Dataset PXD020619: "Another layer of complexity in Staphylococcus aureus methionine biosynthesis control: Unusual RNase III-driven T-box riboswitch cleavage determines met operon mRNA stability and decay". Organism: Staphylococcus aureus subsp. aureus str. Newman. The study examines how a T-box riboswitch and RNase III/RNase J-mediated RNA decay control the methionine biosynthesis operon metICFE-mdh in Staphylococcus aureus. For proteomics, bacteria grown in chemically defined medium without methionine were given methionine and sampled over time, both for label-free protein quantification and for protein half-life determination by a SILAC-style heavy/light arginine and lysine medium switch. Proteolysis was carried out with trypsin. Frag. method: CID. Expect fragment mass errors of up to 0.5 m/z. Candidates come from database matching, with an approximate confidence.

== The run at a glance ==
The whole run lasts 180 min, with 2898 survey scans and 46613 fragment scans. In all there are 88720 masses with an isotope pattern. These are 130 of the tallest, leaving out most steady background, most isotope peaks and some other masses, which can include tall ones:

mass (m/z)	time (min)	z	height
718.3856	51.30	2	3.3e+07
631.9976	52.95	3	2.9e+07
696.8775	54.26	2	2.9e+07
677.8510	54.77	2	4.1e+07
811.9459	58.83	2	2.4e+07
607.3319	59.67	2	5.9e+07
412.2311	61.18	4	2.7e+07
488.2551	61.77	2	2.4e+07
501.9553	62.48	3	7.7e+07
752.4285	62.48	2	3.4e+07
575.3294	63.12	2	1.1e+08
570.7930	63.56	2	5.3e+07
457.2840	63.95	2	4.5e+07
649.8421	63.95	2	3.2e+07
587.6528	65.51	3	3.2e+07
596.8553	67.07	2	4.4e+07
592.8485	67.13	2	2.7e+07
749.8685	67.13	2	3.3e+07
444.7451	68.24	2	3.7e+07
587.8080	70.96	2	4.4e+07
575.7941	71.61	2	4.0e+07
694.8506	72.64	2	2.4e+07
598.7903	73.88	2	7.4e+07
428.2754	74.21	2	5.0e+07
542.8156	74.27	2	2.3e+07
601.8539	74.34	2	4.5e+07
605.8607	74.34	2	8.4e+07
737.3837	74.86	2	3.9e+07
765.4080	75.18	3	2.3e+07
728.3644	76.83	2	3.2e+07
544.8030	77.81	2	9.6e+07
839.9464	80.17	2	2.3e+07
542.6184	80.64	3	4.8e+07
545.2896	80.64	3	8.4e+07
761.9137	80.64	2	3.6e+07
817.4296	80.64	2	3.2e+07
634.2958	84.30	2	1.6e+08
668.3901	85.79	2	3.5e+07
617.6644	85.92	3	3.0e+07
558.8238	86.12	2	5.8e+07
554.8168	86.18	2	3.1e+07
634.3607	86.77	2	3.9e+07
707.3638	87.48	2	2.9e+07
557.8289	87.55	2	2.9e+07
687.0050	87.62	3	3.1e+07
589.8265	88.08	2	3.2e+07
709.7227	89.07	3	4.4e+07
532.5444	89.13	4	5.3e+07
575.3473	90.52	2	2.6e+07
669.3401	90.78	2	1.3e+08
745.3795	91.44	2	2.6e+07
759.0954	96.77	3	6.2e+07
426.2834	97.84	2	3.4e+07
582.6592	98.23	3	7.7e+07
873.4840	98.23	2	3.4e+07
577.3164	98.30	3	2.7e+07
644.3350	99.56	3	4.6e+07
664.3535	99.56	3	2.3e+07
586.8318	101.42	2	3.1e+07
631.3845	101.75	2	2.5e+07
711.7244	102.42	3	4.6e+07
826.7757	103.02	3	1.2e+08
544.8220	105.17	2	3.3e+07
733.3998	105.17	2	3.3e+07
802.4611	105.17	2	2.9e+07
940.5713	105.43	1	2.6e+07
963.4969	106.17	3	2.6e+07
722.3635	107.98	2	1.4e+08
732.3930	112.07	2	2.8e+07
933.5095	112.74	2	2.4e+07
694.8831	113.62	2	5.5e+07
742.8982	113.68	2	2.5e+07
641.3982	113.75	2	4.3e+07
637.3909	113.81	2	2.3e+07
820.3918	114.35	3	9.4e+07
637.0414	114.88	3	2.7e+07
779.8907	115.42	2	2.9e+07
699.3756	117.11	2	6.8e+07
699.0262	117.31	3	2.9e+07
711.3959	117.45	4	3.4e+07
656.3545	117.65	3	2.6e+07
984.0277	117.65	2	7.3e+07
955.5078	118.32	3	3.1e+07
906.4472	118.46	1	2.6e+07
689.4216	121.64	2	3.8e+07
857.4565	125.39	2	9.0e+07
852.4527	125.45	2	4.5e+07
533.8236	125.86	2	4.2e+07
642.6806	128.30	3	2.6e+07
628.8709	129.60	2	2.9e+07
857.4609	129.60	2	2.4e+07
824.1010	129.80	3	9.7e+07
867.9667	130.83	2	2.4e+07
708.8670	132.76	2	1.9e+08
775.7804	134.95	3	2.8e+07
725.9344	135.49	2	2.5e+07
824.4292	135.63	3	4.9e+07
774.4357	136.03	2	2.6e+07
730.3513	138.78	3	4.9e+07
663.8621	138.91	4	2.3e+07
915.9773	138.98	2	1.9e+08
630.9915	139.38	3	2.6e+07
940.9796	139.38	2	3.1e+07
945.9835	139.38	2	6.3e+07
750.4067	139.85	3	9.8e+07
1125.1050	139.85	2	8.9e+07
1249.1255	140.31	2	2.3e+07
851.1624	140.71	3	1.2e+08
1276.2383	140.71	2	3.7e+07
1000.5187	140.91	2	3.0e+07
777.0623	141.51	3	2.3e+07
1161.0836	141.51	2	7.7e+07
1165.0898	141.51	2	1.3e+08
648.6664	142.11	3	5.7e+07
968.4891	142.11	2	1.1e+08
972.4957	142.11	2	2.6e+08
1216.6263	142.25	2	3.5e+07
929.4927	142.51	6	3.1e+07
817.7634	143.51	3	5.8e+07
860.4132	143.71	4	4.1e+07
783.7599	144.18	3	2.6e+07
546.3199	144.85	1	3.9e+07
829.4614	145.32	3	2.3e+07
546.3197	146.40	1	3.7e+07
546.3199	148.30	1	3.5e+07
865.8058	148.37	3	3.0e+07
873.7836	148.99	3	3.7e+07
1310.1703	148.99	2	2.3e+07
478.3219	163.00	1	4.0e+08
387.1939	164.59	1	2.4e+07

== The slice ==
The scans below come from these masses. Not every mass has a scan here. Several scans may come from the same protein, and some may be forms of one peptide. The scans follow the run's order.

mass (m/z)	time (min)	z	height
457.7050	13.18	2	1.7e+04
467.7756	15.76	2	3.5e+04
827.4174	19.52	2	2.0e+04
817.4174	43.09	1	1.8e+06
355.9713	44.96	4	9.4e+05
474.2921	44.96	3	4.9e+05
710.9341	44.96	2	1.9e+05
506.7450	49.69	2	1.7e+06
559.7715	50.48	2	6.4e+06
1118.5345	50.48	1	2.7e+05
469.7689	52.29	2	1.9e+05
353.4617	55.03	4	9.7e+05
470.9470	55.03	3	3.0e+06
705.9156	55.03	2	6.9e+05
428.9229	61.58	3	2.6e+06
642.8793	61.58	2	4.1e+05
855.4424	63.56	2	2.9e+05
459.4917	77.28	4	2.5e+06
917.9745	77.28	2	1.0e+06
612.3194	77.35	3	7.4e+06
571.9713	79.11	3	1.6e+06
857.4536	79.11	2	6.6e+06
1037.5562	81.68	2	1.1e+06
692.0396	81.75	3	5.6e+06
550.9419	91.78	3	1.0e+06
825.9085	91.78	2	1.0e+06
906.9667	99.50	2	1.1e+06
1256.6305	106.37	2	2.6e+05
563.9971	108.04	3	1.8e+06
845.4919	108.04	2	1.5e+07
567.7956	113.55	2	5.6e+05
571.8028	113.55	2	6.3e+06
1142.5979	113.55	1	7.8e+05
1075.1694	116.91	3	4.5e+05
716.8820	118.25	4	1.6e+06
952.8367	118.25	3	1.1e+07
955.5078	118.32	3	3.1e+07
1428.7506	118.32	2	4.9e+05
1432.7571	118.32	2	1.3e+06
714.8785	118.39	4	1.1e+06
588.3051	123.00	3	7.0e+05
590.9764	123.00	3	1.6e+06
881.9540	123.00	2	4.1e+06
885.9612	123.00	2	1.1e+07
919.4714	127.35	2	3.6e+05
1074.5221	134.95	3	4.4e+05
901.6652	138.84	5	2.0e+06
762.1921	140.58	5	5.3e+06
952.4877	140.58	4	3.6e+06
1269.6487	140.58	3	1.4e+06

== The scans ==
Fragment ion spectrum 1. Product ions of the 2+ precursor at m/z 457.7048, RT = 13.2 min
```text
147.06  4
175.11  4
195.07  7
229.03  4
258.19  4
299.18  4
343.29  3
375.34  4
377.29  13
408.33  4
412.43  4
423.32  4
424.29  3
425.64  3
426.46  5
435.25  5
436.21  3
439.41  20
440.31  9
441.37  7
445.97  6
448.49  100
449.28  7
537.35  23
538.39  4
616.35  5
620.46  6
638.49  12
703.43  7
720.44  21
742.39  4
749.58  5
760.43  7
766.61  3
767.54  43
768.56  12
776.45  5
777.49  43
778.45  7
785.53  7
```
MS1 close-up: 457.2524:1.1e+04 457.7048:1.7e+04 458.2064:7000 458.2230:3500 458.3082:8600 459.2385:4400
Candidate: HGGGC[+57.0215]FSGK[+8.0142]
How sure: 99%
Identified fragments: [(299.18, "y3"), (448.49, "parent-H2O++"), (616.35, "b6"), (720.44, "y7"), (742.39, "b8-H2O"), (777.49, "y8"), (778.45, "y8 iso1")]

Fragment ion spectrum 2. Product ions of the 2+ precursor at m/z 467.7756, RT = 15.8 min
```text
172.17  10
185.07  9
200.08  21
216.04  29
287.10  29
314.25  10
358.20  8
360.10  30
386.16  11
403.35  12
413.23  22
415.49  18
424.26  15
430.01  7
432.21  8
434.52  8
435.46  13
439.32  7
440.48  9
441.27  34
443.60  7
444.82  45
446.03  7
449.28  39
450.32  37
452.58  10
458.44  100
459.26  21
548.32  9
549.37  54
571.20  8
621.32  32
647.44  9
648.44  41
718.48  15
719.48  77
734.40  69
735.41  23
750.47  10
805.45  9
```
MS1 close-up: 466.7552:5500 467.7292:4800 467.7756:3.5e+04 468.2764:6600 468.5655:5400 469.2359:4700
Candidate: SQAVK[+8.0142]VER[+10.0083]
How sure: 99%
Identified fragments: [(185.07, "y1"), (216.04, "b2"), (287.10, "b3"), (314.25, "y2"), (358.20, "a4"), (360.10, "y6++"), (386.16, "b4"), (413.23, "y3"), (424.26, "y7++"), (458.44, "parent-H2O++"), (549.37, "y4"), (621.32, "b6"), (648.44, "y5"), (719.48, "y6"), (750.47, "b7")]

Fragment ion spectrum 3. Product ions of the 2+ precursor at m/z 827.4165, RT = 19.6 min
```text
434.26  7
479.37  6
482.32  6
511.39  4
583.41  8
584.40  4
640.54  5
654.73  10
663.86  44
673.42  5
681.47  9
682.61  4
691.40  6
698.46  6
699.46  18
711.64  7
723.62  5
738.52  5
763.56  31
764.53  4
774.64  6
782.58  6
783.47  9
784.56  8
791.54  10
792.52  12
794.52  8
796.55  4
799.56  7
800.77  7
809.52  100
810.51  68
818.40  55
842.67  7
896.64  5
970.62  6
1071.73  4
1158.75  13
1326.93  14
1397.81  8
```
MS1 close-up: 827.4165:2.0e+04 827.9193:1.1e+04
Candidate: QQAPASTQTTQQASAK[+8.0142]
How sure: 99%
Identified fragments: [(479.37, "b5-NH3"), (583.41, "b6"), (640.54, "y6"), (663.86, "y13++"), (699.46, "y14++"), (723.62, "y7-H2O"), (763.56, "y15++"), (794.52, "b8-H2O"), (818.40, "parent-H2O++"), (842.67, "y8"), (896.64, "b9-NH3"), (970.62, "y9"), (1071.73, "y10"), (1158.75, "y11"), (1326.93, "y13"), (1397.81, "y14")]

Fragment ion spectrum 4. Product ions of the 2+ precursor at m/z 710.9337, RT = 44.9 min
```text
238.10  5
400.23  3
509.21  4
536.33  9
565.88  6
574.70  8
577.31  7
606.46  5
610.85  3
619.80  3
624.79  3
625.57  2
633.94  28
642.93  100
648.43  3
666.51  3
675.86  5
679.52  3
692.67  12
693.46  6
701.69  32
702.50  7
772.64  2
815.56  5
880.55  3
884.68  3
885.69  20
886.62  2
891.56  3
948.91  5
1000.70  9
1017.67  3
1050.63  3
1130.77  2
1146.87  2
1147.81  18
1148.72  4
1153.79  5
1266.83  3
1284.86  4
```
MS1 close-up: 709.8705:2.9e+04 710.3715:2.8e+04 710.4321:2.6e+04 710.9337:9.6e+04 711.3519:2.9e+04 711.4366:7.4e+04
Candidate: K[+8.0142]HFDLR[+10.0083]PAGIIK[+8.0142]
How sure: 99%
Identified fragments: [(536.33, "b4"), (606.46, "y6"), (633.94, "b11++ or y11-H2O++"), (642.93, "y11++"), (701.69, "parent-H2O++"), (772.64, "y7"), (815.56, "b6"), (884.68, "a7"), (885.69, "y8"), (886.62, "y8 iso1"), (1000.70, "y9"), (1130.77, "y10-NH3"), (1147.81, "y10"), (1148.72, "y10 iso1"), (1153.79, "b10"), (1284.86, "y11")]

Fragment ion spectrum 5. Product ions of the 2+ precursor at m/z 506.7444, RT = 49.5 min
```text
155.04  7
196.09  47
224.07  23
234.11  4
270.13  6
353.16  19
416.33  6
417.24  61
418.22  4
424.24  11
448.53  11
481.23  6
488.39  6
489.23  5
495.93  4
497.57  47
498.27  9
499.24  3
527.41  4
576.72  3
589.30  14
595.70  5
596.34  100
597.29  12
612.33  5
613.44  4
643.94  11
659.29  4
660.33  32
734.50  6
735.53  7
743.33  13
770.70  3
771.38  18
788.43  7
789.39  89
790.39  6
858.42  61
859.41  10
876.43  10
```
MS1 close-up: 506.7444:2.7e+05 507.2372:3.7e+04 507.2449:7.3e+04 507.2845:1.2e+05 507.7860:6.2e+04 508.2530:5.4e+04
Candidate: ANR[+10.0083]EDFDK[+8.0142]
How sure: 98%
Identified fragments: [(155.04, "y1"), (270.13, "y2"), (417.24, "y3"), (418.22, "y3 iso1"), (481.23, "b4"), (497.57, "parent-H2O++"), (596.34, "b5"), (597.29, "b5 iso1"), (743.33, "b6"), (858.42, "b7"), (859.41, "b7 iso1")]

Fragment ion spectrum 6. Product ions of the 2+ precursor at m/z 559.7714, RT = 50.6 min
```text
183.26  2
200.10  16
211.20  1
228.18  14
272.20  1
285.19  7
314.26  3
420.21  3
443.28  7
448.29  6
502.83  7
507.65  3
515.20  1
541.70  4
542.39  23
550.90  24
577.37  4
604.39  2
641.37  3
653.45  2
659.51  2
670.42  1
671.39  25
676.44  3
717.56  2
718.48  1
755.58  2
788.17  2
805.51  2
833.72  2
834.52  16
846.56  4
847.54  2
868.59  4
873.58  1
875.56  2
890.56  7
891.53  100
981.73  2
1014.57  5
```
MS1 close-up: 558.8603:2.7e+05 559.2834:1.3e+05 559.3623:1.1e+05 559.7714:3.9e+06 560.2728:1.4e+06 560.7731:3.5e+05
Candidate: NLGYEVEER[+10.0083]
How sure: 99%
Identified fragments: [(200.10, "a2"), (211.20, "b2-NH3"), (228.18, "b2"), (285.19, "b3"), (314.26, "y2"), (443.28, "y3"), (448.29, "b4"), (502.83, "y8++"), (542.39, "y4"), (550.90, "parent-H2O++"), (577.37, "b5"), (653.45, "y5-H2O"), (659.51, "b6-NH3"), (671.39, "y5"), (676.44, "b6"), (805.51, "b7"), (834.52, "y6"), (891.53, "y7")]

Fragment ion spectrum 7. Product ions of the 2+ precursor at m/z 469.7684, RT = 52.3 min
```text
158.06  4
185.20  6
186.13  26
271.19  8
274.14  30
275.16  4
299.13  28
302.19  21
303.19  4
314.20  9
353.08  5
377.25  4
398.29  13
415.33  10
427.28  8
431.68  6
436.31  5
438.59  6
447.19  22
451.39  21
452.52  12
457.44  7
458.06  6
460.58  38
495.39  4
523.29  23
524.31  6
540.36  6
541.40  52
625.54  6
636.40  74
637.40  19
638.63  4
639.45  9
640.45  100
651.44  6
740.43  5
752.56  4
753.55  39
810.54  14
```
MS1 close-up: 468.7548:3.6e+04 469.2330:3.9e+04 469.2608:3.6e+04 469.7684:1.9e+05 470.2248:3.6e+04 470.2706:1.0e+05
Candidate: QGQLIDVR[+10.0083]
How sure: 99%
Identified fragments: [(158.06, "a2"), (185.20, "y1"), (186.13, "b2"), (314.20, "b3"), (377.25, "y6++"), (427.28, "b4"), (460.58, "parent-H2O++"), (495.39, "y4-NH3"), (523.29, "b5-NH3"), (524.31, "b5-NH3 iso1"), (540.36, "b5"), (625.54, "y5"), (753.55, "y6"), (810.54, "y7")]

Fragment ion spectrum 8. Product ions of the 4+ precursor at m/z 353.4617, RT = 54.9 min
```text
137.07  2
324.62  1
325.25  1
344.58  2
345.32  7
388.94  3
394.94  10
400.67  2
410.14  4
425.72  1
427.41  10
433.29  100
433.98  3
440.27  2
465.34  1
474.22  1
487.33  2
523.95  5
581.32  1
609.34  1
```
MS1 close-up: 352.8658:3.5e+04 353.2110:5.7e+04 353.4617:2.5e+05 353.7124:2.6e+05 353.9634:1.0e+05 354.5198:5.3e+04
Candidate: LDK[+8.0142]VEELK[+8.0142]DAVK[+8.0142]
How sure: 99%
Identified fragments: [(137.07, "y1-H2O"), (345.32, "y6++"), (394.94, "y10+++"), (427.41, "y11-H2O+++"), (433.29, "y11+++"), (523.95, "y9++")]

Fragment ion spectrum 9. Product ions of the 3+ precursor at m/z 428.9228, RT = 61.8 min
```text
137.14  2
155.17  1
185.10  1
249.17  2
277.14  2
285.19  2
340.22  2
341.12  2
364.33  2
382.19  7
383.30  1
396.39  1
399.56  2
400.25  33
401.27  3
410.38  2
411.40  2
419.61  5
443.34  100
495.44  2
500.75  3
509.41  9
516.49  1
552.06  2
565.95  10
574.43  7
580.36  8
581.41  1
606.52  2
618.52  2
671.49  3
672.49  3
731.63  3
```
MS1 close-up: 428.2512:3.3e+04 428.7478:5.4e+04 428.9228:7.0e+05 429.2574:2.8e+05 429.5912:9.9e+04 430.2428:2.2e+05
Relative to scan 4, this peptide measures about 136.11 Da lighter. Recurring here: scan 4's y6. Shifted by that mass, divided by the ion's charge: that scan's b4 to 400.25 (b3 here), y11++ to 574.43 (y10++ here).
Candidate: HFDLR[+10.0083]PAGIIK[+8.0142]
How sure: 99%
Identified fragments: [(382.19, "b3-H2O"), (383.30, "b3-H2O iso1"), (400.25, "b3"), (401.27, "b3 iso1"), (443.34, "y8++"), (495.44, "b4-H2O"), (509.41, "y5 or b9++"), (565.95, "b10++"), (574.43, "y10++"), (606.52, "y6")]

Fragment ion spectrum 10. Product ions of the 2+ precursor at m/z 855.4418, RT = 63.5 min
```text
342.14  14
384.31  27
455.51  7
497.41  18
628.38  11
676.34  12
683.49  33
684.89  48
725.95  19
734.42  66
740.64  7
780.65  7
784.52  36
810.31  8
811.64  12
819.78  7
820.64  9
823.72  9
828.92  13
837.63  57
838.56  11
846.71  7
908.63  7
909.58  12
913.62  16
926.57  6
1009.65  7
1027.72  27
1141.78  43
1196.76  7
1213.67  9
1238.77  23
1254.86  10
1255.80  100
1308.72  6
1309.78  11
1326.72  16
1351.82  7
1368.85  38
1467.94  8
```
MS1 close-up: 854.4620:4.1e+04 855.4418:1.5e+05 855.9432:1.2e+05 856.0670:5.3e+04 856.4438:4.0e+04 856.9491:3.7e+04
Candidate: EIVINNNETGEITQK[+8.0142]
How sure: 99%
Identified fragments: [(384.31, "y3"), (455.51, "b4"), (497.41, "y4"), (628.38, "y11++"), (683.49, "y6 or b6"), (684.89, "y12++"), (734.42, "y13++"), (780.65, "b7-NH3"), (784.52, "y7"), (846.71, "parent-H2O++"), (908.63, "b8-H2O"), (909.58, "b8-NH3"), (913.62, "y8"), (926.57, "b8"), (1027.72, "y9"), (1141.78, "y10"), (1196.76, "b11-NH3"), (1213.67, "b11"), (1238.77, "y11-NH3"), (1255.80, "y11"), (1308.72, "b12-H2O"), (1309.78, "b12-NH3"), (1326.72, "b12"), (1351.82, "y12-NH3"), (1368.85, "y12"), (1467.94, "y13")]

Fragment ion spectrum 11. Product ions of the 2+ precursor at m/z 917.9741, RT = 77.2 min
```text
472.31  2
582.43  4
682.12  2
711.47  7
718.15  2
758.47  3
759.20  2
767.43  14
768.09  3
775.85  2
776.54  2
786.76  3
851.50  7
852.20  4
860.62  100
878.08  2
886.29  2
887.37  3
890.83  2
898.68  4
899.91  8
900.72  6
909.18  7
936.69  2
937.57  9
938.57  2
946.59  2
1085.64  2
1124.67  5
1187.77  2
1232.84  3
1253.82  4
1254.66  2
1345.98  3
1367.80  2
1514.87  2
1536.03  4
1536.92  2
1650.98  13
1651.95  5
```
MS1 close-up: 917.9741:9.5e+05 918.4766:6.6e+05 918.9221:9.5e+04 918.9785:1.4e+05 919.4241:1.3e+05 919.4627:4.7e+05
Candidate: DGEVALFR[+10.0083]PEENFK[+8.0142]R[+10.0083]
How sure: 99%
Identified fragments: [(472.31, "b5"), (582.43, "y4"), (711.47, "y5"), (718.15, "y11++"), (767.43, "y12++"), (860.62, "y14++"), (898.68, "b8"), (909.18, "parent-H2O++"), (937.57, "y7"), (938.57, "y7 iso1"), (1085.64, "y8-H2O"), (1124.67, "b10"), (1232.84, "y9-H2O"), (1253.82, "b11"), (1254.66, "b11 iso1"), (1345.98, "y10-H2O"), (1367.80, "b12"), (1514.87, "b13"), (1650.98, "b14"), (1651.95, "b14 iso1")]

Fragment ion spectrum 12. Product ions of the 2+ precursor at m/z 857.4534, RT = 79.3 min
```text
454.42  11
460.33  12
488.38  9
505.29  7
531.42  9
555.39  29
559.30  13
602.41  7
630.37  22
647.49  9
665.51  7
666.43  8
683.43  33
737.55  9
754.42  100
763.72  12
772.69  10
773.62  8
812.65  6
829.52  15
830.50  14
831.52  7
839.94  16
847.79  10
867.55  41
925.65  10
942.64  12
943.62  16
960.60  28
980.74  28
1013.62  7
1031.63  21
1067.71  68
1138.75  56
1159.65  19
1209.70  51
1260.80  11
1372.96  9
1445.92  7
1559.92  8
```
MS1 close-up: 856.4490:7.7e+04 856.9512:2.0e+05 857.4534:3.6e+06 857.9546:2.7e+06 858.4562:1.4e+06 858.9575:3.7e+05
Candidate: VAGNYAASLLAQTNANK[+8.0142]
How sure: 99%
Identified fragments: [(454.42, "y4"), (488.38, "b5-NH3"), (505.29, "b5"), (555.39, "y5"), (559.30, "b6-NH3"), (630.37, "b7-NH3"), (647.49, "b7"), (665.51, "y6-H2O"), (666.43, "y6-NH3"), (683.43, "y6"), (737.55, "y7-NH3"), (754.42, "y7"), (763.72, "y15-H2O++"), (772.69, "y15++"), (829.52, "b9-H2O"), (867.55, "y8"), (942.64, "b10-H2O"), (943.62, "b10-NH3"), (960.60, "b10"), (980.74, "y9"), (1013.62, "b11-H2O"), (1031.63, "b11"), (1067.71, "y10"), (1138.75, "y11"), (1159.65, "b12"), (1209.70, "y12"), (1260.80, "b13"), (1372.96, "y13"), (1445.92, "b15"), (1559.92, "b16")]

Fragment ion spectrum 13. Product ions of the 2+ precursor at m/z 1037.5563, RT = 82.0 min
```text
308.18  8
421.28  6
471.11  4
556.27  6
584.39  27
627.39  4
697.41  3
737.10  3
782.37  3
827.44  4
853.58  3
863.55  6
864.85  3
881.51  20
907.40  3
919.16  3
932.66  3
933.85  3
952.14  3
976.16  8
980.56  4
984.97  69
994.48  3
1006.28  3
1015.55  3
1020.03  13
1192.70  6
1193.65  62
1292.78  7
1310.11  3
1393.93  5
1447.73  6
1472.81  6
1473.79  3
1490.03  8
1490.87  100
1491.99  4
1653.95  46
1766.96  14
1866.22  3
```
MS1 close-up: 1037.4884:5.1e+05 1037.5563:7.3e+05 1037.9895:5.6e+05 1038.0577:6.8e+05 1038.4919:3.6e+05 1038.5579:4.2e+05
Candidate: AHVIYPTVPENLINEQTK[+8.0142]
How sure: 99%
Identified fragments: [(308.18, "b3"), (421.28, "b4"), (556.27, "a5"), (584.39, "b5"), (627.39, "y5"), (697.41, "y12++"), (737.10, "y13-H2O++"), (782.37, "b7"), (827.44, "y14++"), (863.55, "b8-H2O"), (881.51, "b8"), (933.85, "y16++"), (1193.65, "y10"), (1292.78, "y11"), (1393.93, "y12"), (1447.73, "b13"), (1472.81, "y13-H2O"), (1490.87, "y13"), (1491.99, "y13 iso1"), (1653.95, "y14"), (1766.96, "y15"), (1866.22, "y16")]

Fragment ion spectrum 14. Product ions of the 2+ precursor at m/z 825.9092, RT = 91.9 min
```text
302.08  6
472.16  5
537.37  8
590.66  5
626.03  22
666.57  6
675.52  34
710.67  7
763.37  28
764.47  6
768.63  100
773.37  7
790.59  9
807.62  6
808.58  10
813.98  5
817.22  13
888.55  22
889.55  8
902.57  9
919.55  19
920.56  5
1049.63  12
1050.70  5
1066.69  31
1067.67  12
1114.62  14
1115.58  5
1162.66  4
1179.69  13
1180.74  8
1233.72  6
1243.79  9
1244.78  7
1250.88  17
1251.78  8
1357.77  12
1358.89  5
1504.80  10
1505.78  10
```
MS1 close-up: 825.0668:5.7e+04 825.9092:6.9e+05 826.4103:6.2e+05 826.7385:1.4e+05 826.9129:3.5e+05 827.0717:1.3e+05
Relative to scan 11, this peptide measures about 184.13 Da lighter. Recurring here: that scan's b5. Moved by the same mass, divided by the ion's charge: that scan's y11++ to 626.03 (y10++ here), y12++ to 675.52 (y11++ here), y14++ to 768.63 (y13++ here).
Candidate: DGEVALFRPEENFK
How sure: 99%
Identified fragments: [(302.08, "b3"), (472.16, "b5"), (537.37, "y4"), (590.66, "y9++"), (626.03, "y10++"), (675.52, "y11++"), (763.37, "y6"), (764.47, "y6 iso1"), (768.63, "y13++"), (817.22, "parent-H2O++"), (888.55, "b8"), (889.55, "b8 iso1"), (902.57, "y7-NH3"), (919.55, "y7"), (920.56, "y7 iso1"), (1049.63, "y8-NH3"), (1050.70, "y8-NH3 iso1"), (1066.69, "y8"), (1067.67, "y8 iso1"), (1114.62, "b10"), (1115.58, "b10 iso1"), (1162.66, "y9-NH3"), (1179.69, "y9"), (1180.74, "y9 iso1"), (1233.72, "y10-NH3"), (1243.79, "b11"), (1244.78, "b11 iso1"), (1250.88, "y10"), (1251.78, "y10 iso1"), (1357.77, "b12"), (1358.89, "b12 iso1"), (1504.80, "b13"), (1505.78, "b13 iso1")]

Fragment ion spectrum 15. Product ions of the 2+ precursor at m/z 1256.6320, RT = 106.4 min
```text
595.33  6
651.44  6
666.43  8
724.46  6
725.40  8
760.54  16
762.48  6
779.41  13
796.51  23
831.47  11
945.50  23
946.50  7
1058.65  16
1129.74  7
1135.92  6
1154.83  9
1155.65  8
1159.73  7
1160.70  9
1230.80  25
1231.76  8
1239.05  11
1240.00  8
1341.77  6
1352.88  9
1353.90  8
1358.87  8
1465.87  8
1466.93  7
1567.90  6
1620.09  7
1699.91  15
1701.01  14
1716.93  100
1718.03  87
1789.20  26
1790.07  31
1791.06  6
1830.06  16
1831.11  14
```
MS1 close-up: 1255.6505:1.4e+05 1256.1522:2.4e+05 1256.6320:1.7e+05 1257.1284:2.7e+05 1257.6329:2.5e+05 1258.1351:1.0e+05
Candidate: NQALQQLPNFQTALNAANNEANK
How sure: 99%
Identified fragments: [(666.43, "b6-NH3"), (760.54, "y7"), (779.41, "b7-NH3"), (796.51, "b7"), (831.47, "y8"), (945.50, "y9"), (946.50, "y9 iso1"), (1058.65, "y10"), (1129.74, "y11"), (1135.92, "y21++"), (1154.83, "b10"), (1155.65, "b10 iso1"), (1230.80, "y12"), (1231.76, "y12 iso1"), (1341.77, "y13-NH3"), (1358.87, "y13"), (1567.90, "b14"), (1620.09, "y15"), (1699.91, "y16-NH3"), (1701.01, "y16-NH3 iso1"), (1716.93, "y16"), (1718.03, "y16 iso1"), (1830.06, "y17"), (1831.11, "y17 iso1")]

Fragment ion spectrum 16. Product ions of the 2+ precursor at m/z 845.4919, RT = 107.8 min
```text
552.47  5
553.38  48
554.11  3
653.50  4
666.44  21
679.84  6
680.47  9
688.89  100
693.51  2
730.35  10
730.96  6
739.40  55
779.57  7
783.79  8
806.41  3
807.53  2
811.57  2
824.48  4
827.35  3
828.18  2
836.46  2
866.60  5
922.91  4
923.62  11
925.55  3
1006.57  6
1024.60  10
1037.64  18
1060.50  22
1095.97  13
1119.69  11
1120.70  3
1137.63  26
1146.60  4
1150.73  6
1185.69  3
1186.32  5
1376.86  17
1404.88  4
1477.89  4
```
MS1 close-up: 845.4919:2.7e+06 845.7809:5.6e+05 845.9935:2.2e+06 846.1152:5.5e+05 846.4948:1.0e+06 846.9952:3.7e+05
Candidate: VITPELNGSILPGITR[+10.0083]
How sure: 99%
Identified fragments: [(553.38, "y5"), (653.50, "b6"), (666.44, "y6"), (688.89, "y13++"), (739.40, "y14++ or a7"), (779.57, "y7"), (806.41, "b8-H2O"), (824.48, "b8"), (836.46, "parent-H2O++"), (866.60, "y8"), (923.62, "y9"), (1006.57, "b10-H2O"), (1024.60, "b10"), (1037.64, "y10"), (1119.69, "b11-H2O"), (1137.63, "b11"), (1150.73, "y11"), (1376.86, "y13"), (1404.88, "b14")]

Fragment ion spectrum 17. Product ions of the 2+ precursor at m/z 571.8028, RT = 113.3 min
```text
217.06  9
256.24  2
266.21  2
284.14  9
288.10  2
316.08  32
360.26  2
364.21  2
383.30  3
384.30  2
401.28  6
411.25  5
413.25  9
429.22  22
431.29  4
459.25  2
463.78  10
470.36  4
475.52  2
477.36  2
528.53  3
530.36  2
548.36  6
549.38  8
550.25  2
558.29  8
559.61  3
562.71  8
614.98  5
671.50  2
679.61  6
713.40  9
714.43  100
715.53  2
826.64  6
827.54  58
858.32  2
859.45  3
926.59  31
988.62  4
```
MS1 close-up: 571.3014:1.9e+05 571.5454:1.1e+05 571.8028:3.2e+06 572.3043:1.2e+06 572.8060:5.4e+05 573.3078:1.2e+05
Candidate: TDVLFPWEK[+8.0142]
How sure: 99%
Identified fragments: [(217.06, "b2"), (266.21, "y2-H2O"), (284.14, "y2"), (316.08, "b3"), (401.28, "a4"), (411.25, "b4-H2O"), (429.22, "b4"), (463.78, "y7++"), (470.36, "y3"), (548.36, "a5"), (549.38, "y4-H2O"), (558.29, "b5-H2O"), (714.43, "y5"), (715.53, "y5 iso1"), (827.54, "y6"), (859.45, "b7"), (926.59, "y7"), (988.62, "b8")]

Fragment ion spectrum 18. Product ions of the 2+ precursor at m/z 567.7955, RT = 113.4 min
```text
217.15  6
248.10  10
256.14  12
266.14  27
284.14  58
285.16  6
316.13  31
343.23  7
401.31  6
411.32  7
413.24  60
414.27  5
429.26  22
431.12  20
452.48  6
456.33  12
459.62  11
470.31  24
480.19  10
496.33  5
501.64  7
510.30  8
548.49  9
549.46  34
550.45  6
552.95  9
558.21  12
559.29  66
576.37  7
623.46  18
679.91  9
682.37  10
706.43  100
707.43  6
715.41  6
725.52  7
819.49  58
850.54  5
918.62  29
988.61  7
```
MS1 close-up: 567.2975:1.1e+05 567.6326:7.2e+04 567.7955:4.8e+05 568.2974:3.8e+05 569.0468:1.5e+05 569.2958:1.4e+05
Compared with scan 17, the neutral mass is about 8.01 Da lighter. Recurring here: that scan's b2, b3, b4 and b8. Shifted by that mass: scan 17's y5 to 706.43, y6 to 819.49, y7 to 918.62.
Candidate: TDVLFPWEK
How sure: 98%
Identified fragments: [(217.15, "b2"), (316.13, "b3"), (411.32, "b4-H2O"), (429.26, "b4"), (559.29, "y4"), (576.37, "b5"), (706.43, "y5"), (707.43, "y5 iso1"), (819.49, "y6"), (918.62, "y7"), (988.61, "b8")]

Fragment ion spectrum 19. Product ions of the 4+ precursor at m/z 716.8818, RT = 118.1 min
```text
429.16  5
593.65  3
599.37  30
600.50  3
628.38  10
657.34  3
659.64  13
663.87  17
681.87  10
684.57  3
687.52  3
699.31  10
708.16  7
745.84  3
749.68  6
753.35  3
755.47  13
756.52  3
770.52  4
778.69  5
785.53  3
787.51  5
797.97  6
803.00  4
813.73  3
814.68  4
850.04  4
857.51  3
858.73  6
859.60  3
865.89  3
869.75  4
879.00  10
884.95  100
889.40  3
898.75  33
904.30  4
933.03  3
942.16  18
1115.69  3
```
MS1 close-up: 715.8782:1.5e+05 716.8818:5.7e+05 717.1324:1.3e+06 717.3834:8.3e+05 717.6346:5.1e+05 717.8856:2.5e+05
Candidate: IVPYGPIEISPAAQGVHYGQSVFEGLK[+8.0142]
How sure: 90%
Identified fragments: [(599.37, "a6 or y17+++"), (628.38, "y18+++"), (787.51, "y7"), (814.68, "y15++"), (850.04, "y16++"), (879.00, "y25-H2O+++"), (884.95, "y25+++"), (898.75, "y17++"), (942.16, "y18++")]

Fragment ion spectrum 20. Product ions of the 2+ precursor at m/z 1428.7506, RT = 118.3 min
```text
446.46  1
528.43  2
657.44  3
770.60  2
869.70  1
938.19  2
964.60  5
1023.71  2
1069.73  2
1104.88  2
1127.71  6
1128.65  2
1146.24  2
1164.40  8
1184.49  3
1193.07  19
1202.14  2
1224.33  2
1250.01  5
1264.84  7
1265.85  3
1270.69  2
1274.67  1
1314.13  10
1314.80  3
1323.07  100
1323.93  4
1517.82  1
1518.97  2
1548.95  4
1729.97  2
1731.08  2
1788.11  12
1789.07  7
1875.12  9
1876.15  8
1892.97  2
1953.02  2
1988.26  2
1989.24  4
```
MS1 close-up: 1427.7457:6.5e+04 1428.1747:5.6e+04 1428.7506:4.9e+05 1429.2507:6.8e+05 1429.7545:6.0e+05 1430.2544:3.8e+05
Candidate: IVPYGPIEISPAAQGVHYGQSVFEGLK
How sure: 90%
Identified fragments: [(446.46, "y4"), (869.70, "b8"), (1069.73, "b10"), (1127.71, "y10"), (1128.65, "y10 iso1"), (1164.40, "y22++"), (1193.07, "y23++"), (1264.84, "y11"), (1265.85, "y11 iso1"), (1270.69, "b24++"), (1314.13, "y25-H2O++"), (1323.07, "y25++"), (1548.95, "y14"), (1729.97, "b17"), (1731.08, "b17 iso1"), (1788.11, "y17"), (1789.07, "y17 iso1"), (1875.12, "y18")]

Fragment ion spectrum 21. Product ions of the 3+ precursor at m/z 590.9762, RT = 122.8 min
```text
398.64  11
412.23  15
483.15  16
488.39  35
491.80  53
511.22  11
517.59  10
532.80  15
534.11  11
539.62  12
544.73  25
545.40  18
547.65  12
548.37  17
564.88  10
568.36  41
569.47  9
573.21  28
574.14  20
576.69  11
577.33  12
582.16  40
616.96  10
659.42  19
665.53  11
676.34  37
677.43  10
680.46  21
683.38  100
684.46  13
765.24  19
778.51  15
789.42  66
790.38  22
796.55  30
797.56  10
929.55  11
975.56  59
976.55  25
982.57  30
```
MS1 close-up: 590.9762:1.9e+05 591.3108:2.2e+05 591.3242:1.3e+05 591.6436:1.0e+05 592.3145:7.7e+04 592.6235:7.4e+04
Candidate: LGYDQVLWLDGVEQK[+8.0142]
How sure: 99%
Identified fragments: [(412.23, "y3"), (488.39, "b8++"), (491.80, "y8++"), (511.22, "y4"), (544.73, "b9++"), (548.37, "y9++"), (568.36, "y5"), (569.47, "y5 iso1"), (577.33, "b5"), (676.34, "b6"), (677.43, "b6 iso1"), (680.46, "b12++"), (683.38, "y6"), (684.46, "y6 iso1"), (789.42, "b7"), (790.38, "b7 iso1"), (796.55, "y7"), (797.56, "y7 iso1"), (975.56, "b8"), (976.55, "b8 iso1"), (982.57, "y8")]

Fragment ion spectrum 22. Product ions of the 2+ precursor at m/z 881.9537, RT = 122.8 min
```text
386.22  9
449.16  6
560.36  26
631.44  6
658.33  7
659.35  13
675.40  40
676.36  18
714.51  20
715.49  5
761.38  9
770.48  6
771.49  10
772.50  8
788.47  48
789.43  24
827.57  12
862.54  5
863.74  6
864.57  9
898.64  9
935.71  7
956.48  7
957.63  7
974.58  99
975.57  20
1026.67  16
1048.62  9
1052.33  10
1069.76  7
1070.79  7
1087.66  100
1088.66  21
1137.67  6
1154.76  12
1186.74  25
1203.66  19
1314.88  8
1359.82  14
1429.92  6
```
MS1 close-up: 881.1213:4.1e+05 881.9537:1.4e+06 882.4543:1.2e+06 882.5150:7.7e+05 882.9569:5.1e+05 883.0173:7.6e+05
Compared with scan 21, this peptide measures about 8.01 Da lighter. The peaks in common include scan 21's b6 and b8. Shifted by that mass: that scan's y5 to 560.36, y6 to 675.40, y7 to 788.47, y8 to 974.58.
Candidate: LGYDQVLWLDGVEQK
How sure: 99%
Identified fragments: [(449.16, "b4"), (560.36, "y5"), (659.35, "b6-NH3"), (675.40, "y6"), (676.36, "b6"), (770.48, "y7-H2O"), (771.49, "b7-H2O or y7-NH3"), (788.47, "y7"), (956.48, "y8-H2O"), (974.58, "y8"), (975.57, "b8"), (1069.76, "y9-H2O"), (1087.66, "y9"), (1088.66, "b9"), (1186.74, "y10"), (1203.66, "b10"), (1314.88, "y11"), (1359.82, "b12"), (1429.92, "y12")]

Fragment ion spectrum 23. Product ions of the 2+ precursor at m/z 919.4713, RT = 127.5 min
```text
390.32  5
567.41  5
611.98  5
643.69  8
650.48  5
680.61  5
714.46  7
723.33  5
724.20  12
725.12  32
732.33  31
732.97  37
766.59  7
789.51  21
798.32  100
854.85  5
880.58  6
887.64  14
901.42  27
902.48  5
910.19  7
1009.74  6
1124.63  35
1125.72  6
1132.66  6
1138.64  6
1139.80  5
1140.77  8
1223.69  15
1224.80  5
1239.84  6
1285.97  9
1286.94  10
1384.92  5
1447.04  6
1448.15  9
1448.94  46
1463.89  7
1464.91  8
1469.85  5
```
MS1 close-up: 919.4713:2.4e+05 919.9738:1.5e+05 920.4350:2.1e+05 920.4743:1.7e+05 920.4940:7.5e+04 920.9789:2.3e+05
Candidate: LEM[+15.9949]PQVDEAELLEGLK[+8.0142]
How sure: 99%
Identified fragments: [(390.32, "b3"), (567.41, "y5"), (680.61, "y6"), (714.46, "b6"), (725.12, "y13++"), (789.51, "y14-H2O++"), (798.32, "y14++"), (880.58, "y8"), (1009.74, "y9"), (1124.63, "y10"), (1125.72, "y10 iso1"), (1140.77, "b10-H2O"), (1223.69, "y11"), (1224.80, "y11 iso1"), (1384.92, "b12"), (1448.94, "y13")]

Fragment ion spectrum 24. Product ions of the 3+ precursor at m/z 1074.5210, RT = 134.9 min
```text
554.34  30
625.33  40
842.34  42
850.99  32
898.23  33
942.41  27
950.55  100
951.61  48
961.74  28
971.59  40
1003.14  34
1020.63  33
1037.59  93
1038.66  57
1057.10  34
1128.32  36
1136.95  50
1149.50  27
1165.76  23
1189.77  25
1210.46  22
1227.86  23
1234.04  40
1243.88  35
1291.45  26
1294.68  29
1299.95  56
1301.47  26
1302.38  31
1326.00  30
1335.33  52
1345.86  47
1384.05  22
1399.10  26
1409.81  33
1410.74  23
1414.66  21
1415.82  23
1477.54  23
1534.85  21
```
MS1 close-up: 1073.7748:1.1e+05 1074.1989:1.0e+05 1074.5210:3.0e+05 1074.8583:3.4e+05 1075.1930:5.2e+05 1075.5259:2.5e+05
Candidate: AK[+8.0142]YGYDYETMAILTAIDEQSPDIAQGVDK[+8.0142]
How sure: 90%
Identified fragments: [(554.34, "y5"), (625.33, "y6"), (898.23, "b16-H2O++"), (950.55, "y9"), (951.61, "y9 iso1"), (1037.59, "y10"), (1038.66, "y10 iso1"), (1136.95, "b20++"), (1165.76, "y11"), (1294.68, "y12"), (1301.47, "b11"), (1399.10, "b25++"), (1409.81, "y13"), (1410.74, "y13 iso1"), (1414.66, "b12"), (1415.82, "b12 iso1")]

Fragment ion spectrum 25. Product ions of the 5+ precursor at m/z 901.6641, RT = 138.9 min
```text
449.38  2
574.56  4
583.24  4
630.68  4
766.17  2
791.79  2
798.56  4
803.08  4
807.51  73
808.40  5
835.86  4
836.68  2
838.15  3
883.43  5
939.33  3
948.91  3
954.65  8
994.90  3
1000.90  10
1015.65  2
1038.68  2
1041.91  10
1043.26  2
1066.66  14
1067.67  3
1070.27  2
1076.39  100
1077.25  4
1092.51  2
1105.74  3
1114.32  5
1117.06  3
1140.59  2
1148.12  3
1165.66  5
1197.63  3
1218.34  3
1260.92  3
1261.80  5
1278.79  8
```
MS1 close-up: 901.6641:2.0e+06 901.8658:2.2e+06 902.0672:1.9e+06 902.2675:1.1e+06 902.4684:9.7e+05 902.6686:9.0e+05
Candidate: QLVDIER[+10.0083]DWIPEGEGQSLYIR[+10.0083]PFVFATEGALGVGASHQYK[+8.0142]
How sure: 45%
Next best: QLVDLER[+10.0083]DWIPEGEGQSLYIR[+10.0083]PFVFATEGALGVGASHQYK[+8.0142] (prob. 45%)
Identified fragments under the best match: [(449.38, "y8++"), (798.56, "y7"), (954.65, "y9"), (1000.90, "y28+++"), (1076.39, "y30+++"), (1165.66, "b9"), (1261.80, "b10-NH3"), (1278.79, "b10")]

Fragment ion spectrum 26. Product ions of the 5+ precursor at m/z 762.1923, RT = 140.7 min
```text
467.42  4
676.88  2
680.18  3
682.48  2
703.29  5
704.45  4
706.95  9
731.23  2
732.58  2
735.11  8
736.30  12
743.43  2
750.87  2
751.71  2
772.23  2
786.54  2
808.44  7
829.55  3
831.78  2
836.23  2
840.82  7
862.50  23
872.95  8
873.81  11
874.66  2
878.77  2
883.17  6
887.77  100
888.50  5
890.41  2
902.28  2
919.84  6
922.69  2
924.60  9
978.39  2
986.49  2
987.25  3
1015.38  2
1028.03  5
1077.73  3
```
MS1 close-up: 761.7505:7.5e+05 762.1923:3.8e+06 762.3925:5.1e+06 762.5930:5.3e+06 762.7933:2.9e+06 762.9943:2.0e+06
Candidate: LFTSESVTEGHPDK[+8.0142]IADQVSDAILDAILK[+8.0142]DDPNAR[+10.0083]
How sure: 90%
Identified fragments: [(467.42, "y4"), (736.30, "a7 or y13++"), (829.55, "y15++"), (872.95, "y16++"), (873.81, "y24+++"), (922.69, "y17++")]

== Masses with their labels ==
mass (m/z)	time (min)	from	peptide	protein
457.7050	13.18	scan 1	HGGGC[+57.0215]FSGK[+8.0142]	metK
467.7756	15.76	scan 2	SQAVK[+8.0142]VER[+10.0083]	ilvE
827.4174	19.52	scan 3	QQAPASTQTTQQASAK[+8.0142]	sucB
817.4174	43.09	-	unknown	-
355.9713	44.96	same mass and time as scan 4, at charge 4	K[+8.0142]HFDLR[+10.0083]PAGIIK[+8.0142]	metK
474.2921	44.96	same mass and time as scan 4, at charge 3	K[+8.0142]HFDLR[+10.0083]PAGIIK[+8.0142]	metK
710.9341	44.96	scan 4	K[+8.0142]HFDLR[+10.0083]PAGIIK[+8.0142]	metK
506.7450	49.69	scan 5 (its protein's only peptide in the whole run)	ANR[+10.0083]EDFDK[+8.0142]	vwb (rests on one peptide)
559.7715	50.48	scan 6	NLGYEVEER[+10.0083]	ilvE
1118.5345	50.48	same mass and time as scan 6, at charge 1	NLGYEVEER[+10.0083]	ilvE
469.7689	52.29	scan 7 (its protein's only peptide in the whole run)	QGQLIDVR[+10.0083]	Uncharacterized protein (A0A0H3K610) (rests on one peptide)
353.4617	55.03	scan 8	LDK[+8.0142]VEELK[+8.0142]DAVK[+8.0142]	metK
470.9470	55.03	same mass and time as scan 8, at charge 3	LDK[+8.0142]VEELK[+8.0142]DAVK[+8.0142]	metK
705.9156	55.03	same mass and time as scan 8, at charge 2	LDK[+8.0142]VEELK[+8.0142]DAVK[+8.0142]	metK
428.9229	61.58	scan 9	HFDLR[+10.0083]PAGIIK[+8.0142]	metK
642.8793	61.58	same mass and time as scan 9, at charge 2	HFDLR[+10.0083]PAGIIK[+8.0142]	metK
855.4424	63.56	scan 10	EIVINNNETGEITQK[+8.0142]	ilvE
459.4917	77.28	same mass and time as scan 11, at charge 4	DGEVALFR[+10.0083]PEENFK[+8.0142]R[+10.0083]	ilvE
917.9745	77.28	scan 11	DGEVALFR[+10.0083]PEENFK[+8.0142]R[+10.0083]	ilvE
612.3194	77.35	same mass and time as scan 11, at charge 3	DGEVALFR[+10.0083]PEENFK[+8.0142]R[+10.0083]	ilvE
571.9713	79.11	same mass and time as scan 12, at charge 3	VAGNYAASLLAQTNANK[+8.0142]	ilvE
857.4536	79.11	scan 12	VAGNYAASLLAQTNANK[+8.0142]	ilvE
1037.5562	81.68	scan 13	AHVIYPTVPENLINEQTK[+8.0142]	metK
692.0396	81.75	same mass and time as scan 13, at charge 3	AHVIYPTVPENLINEQTK[+8.0142]	metK
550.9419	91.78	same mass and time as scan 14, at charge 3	DGEVALFRPEENFK	ilvE
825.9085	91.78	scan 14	DGEVALFRPEENFK	ilvE
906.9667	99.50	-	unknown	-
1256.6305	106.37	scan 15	NQALQQLPNFQTALNAANNEANK	Uncharacterized protein (A0A0H3KA57)
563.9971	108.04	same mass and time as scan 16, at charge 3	VITPELNGSILPGITR[+10.0083]	ilvE
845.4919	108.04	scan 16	VITPELNGSILPGITR[+10.0083]	ilvE
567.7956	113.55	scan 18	TDVLFPWEK	metK
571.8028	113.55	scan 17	TDVLFPWEK[+8.0142]	metK
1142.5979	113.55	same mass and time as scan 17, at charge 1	TDVLFPWEK[+8.0142]	metK
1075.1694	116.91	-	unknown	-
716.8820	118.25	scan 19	IVPYGPIEISPAAQGVHYGQSVFEGLK[+8.0142]	ilvE
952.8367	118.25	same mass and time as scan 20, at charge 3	IVPYGPIEISPAAQGVHYGQSVFEGLK	ilvE
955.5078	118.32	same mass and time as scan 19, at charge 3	IVPYGPIEISPAAQGVHYGQSVFEGLK[+8.0142]	ilvE
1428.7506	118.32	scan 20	IVPYGPIEISPAAQGVHYGQSVFEGLK	ilvE
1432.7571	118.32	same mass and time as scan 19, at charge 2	IVPYGPIEISPAAQGVHYGQSVFEGLK[+8.0142]	ilvE
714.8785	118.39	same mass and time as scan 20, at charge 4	IVPYGPIEISPAAQGVHYGQSVFEGLK	ilvE
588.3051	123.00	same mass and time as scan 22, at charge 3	LGYDQVLWLDGVEQK	ilvE
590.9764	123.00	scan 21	LGYDQVLWLDGVEQK[+8.0142]	ilvE
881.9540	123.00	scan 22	LGYDQVLWLDGVEQK	ilvE
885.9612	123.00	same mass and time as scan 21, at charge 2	LGYDQVLWLDGVEQK[+8.0142]	ilvE
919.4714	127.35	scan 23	LEM[+15.9949]PQVDEAELLEGLK[+8.0142]	ilvE
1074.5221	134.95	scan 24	AK[+8.0142]YGYDYETMAILTAIDEQSPDIAQGVDK[+8.0142]	metK
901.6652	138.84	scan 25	QLVDIER[+10.0083]DWIPEGEGQSLYIR[+10.0083]PFVFATEGALGVGASHQYK[+8.0142] (I or L uncertain)	ilvE
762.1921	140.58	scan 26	LFTSESVTEGHPDK[+8.0142]IADQVSDAILDAILK[+8.0142]DDPNAR[+10.0083]	metK
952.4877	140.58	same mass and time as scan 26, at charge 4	LFTSESVTEGHPDK[+8.0142]IADQVSDAILDAILK[+8.0142]DDPNAR[+10.0083]	metK
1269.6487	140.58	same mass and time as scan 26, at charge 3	LFTSESVTEGHPDK[+8.0142]IADQVSDAILDAILK[+8.0142]DDPNAR[+10.0083]	metK

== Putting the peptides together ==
- Scans 1, 4, 8, 9, 13, 17, 18, 24 and 26: 8 peptides of S-adenosylmethionine synthase (metK, A6QHX0). These scans cover residues 7-41, 83-111, 218-235, 271-279, 345-356 and 377-397 of its 397 residues.
- Scans 2, 6, 10, 11, 12, 14, 16, 19, 20, 21, 22, 23 and 25: 11 peptides of Probable branched-chain-amino-acid aminotransferase (ilvE, P63512). These scans cover residues 2-9, 48-74, 79-93, 101-156, 197-228, 246-261, 270-278 and 318-332 of its 358 residues.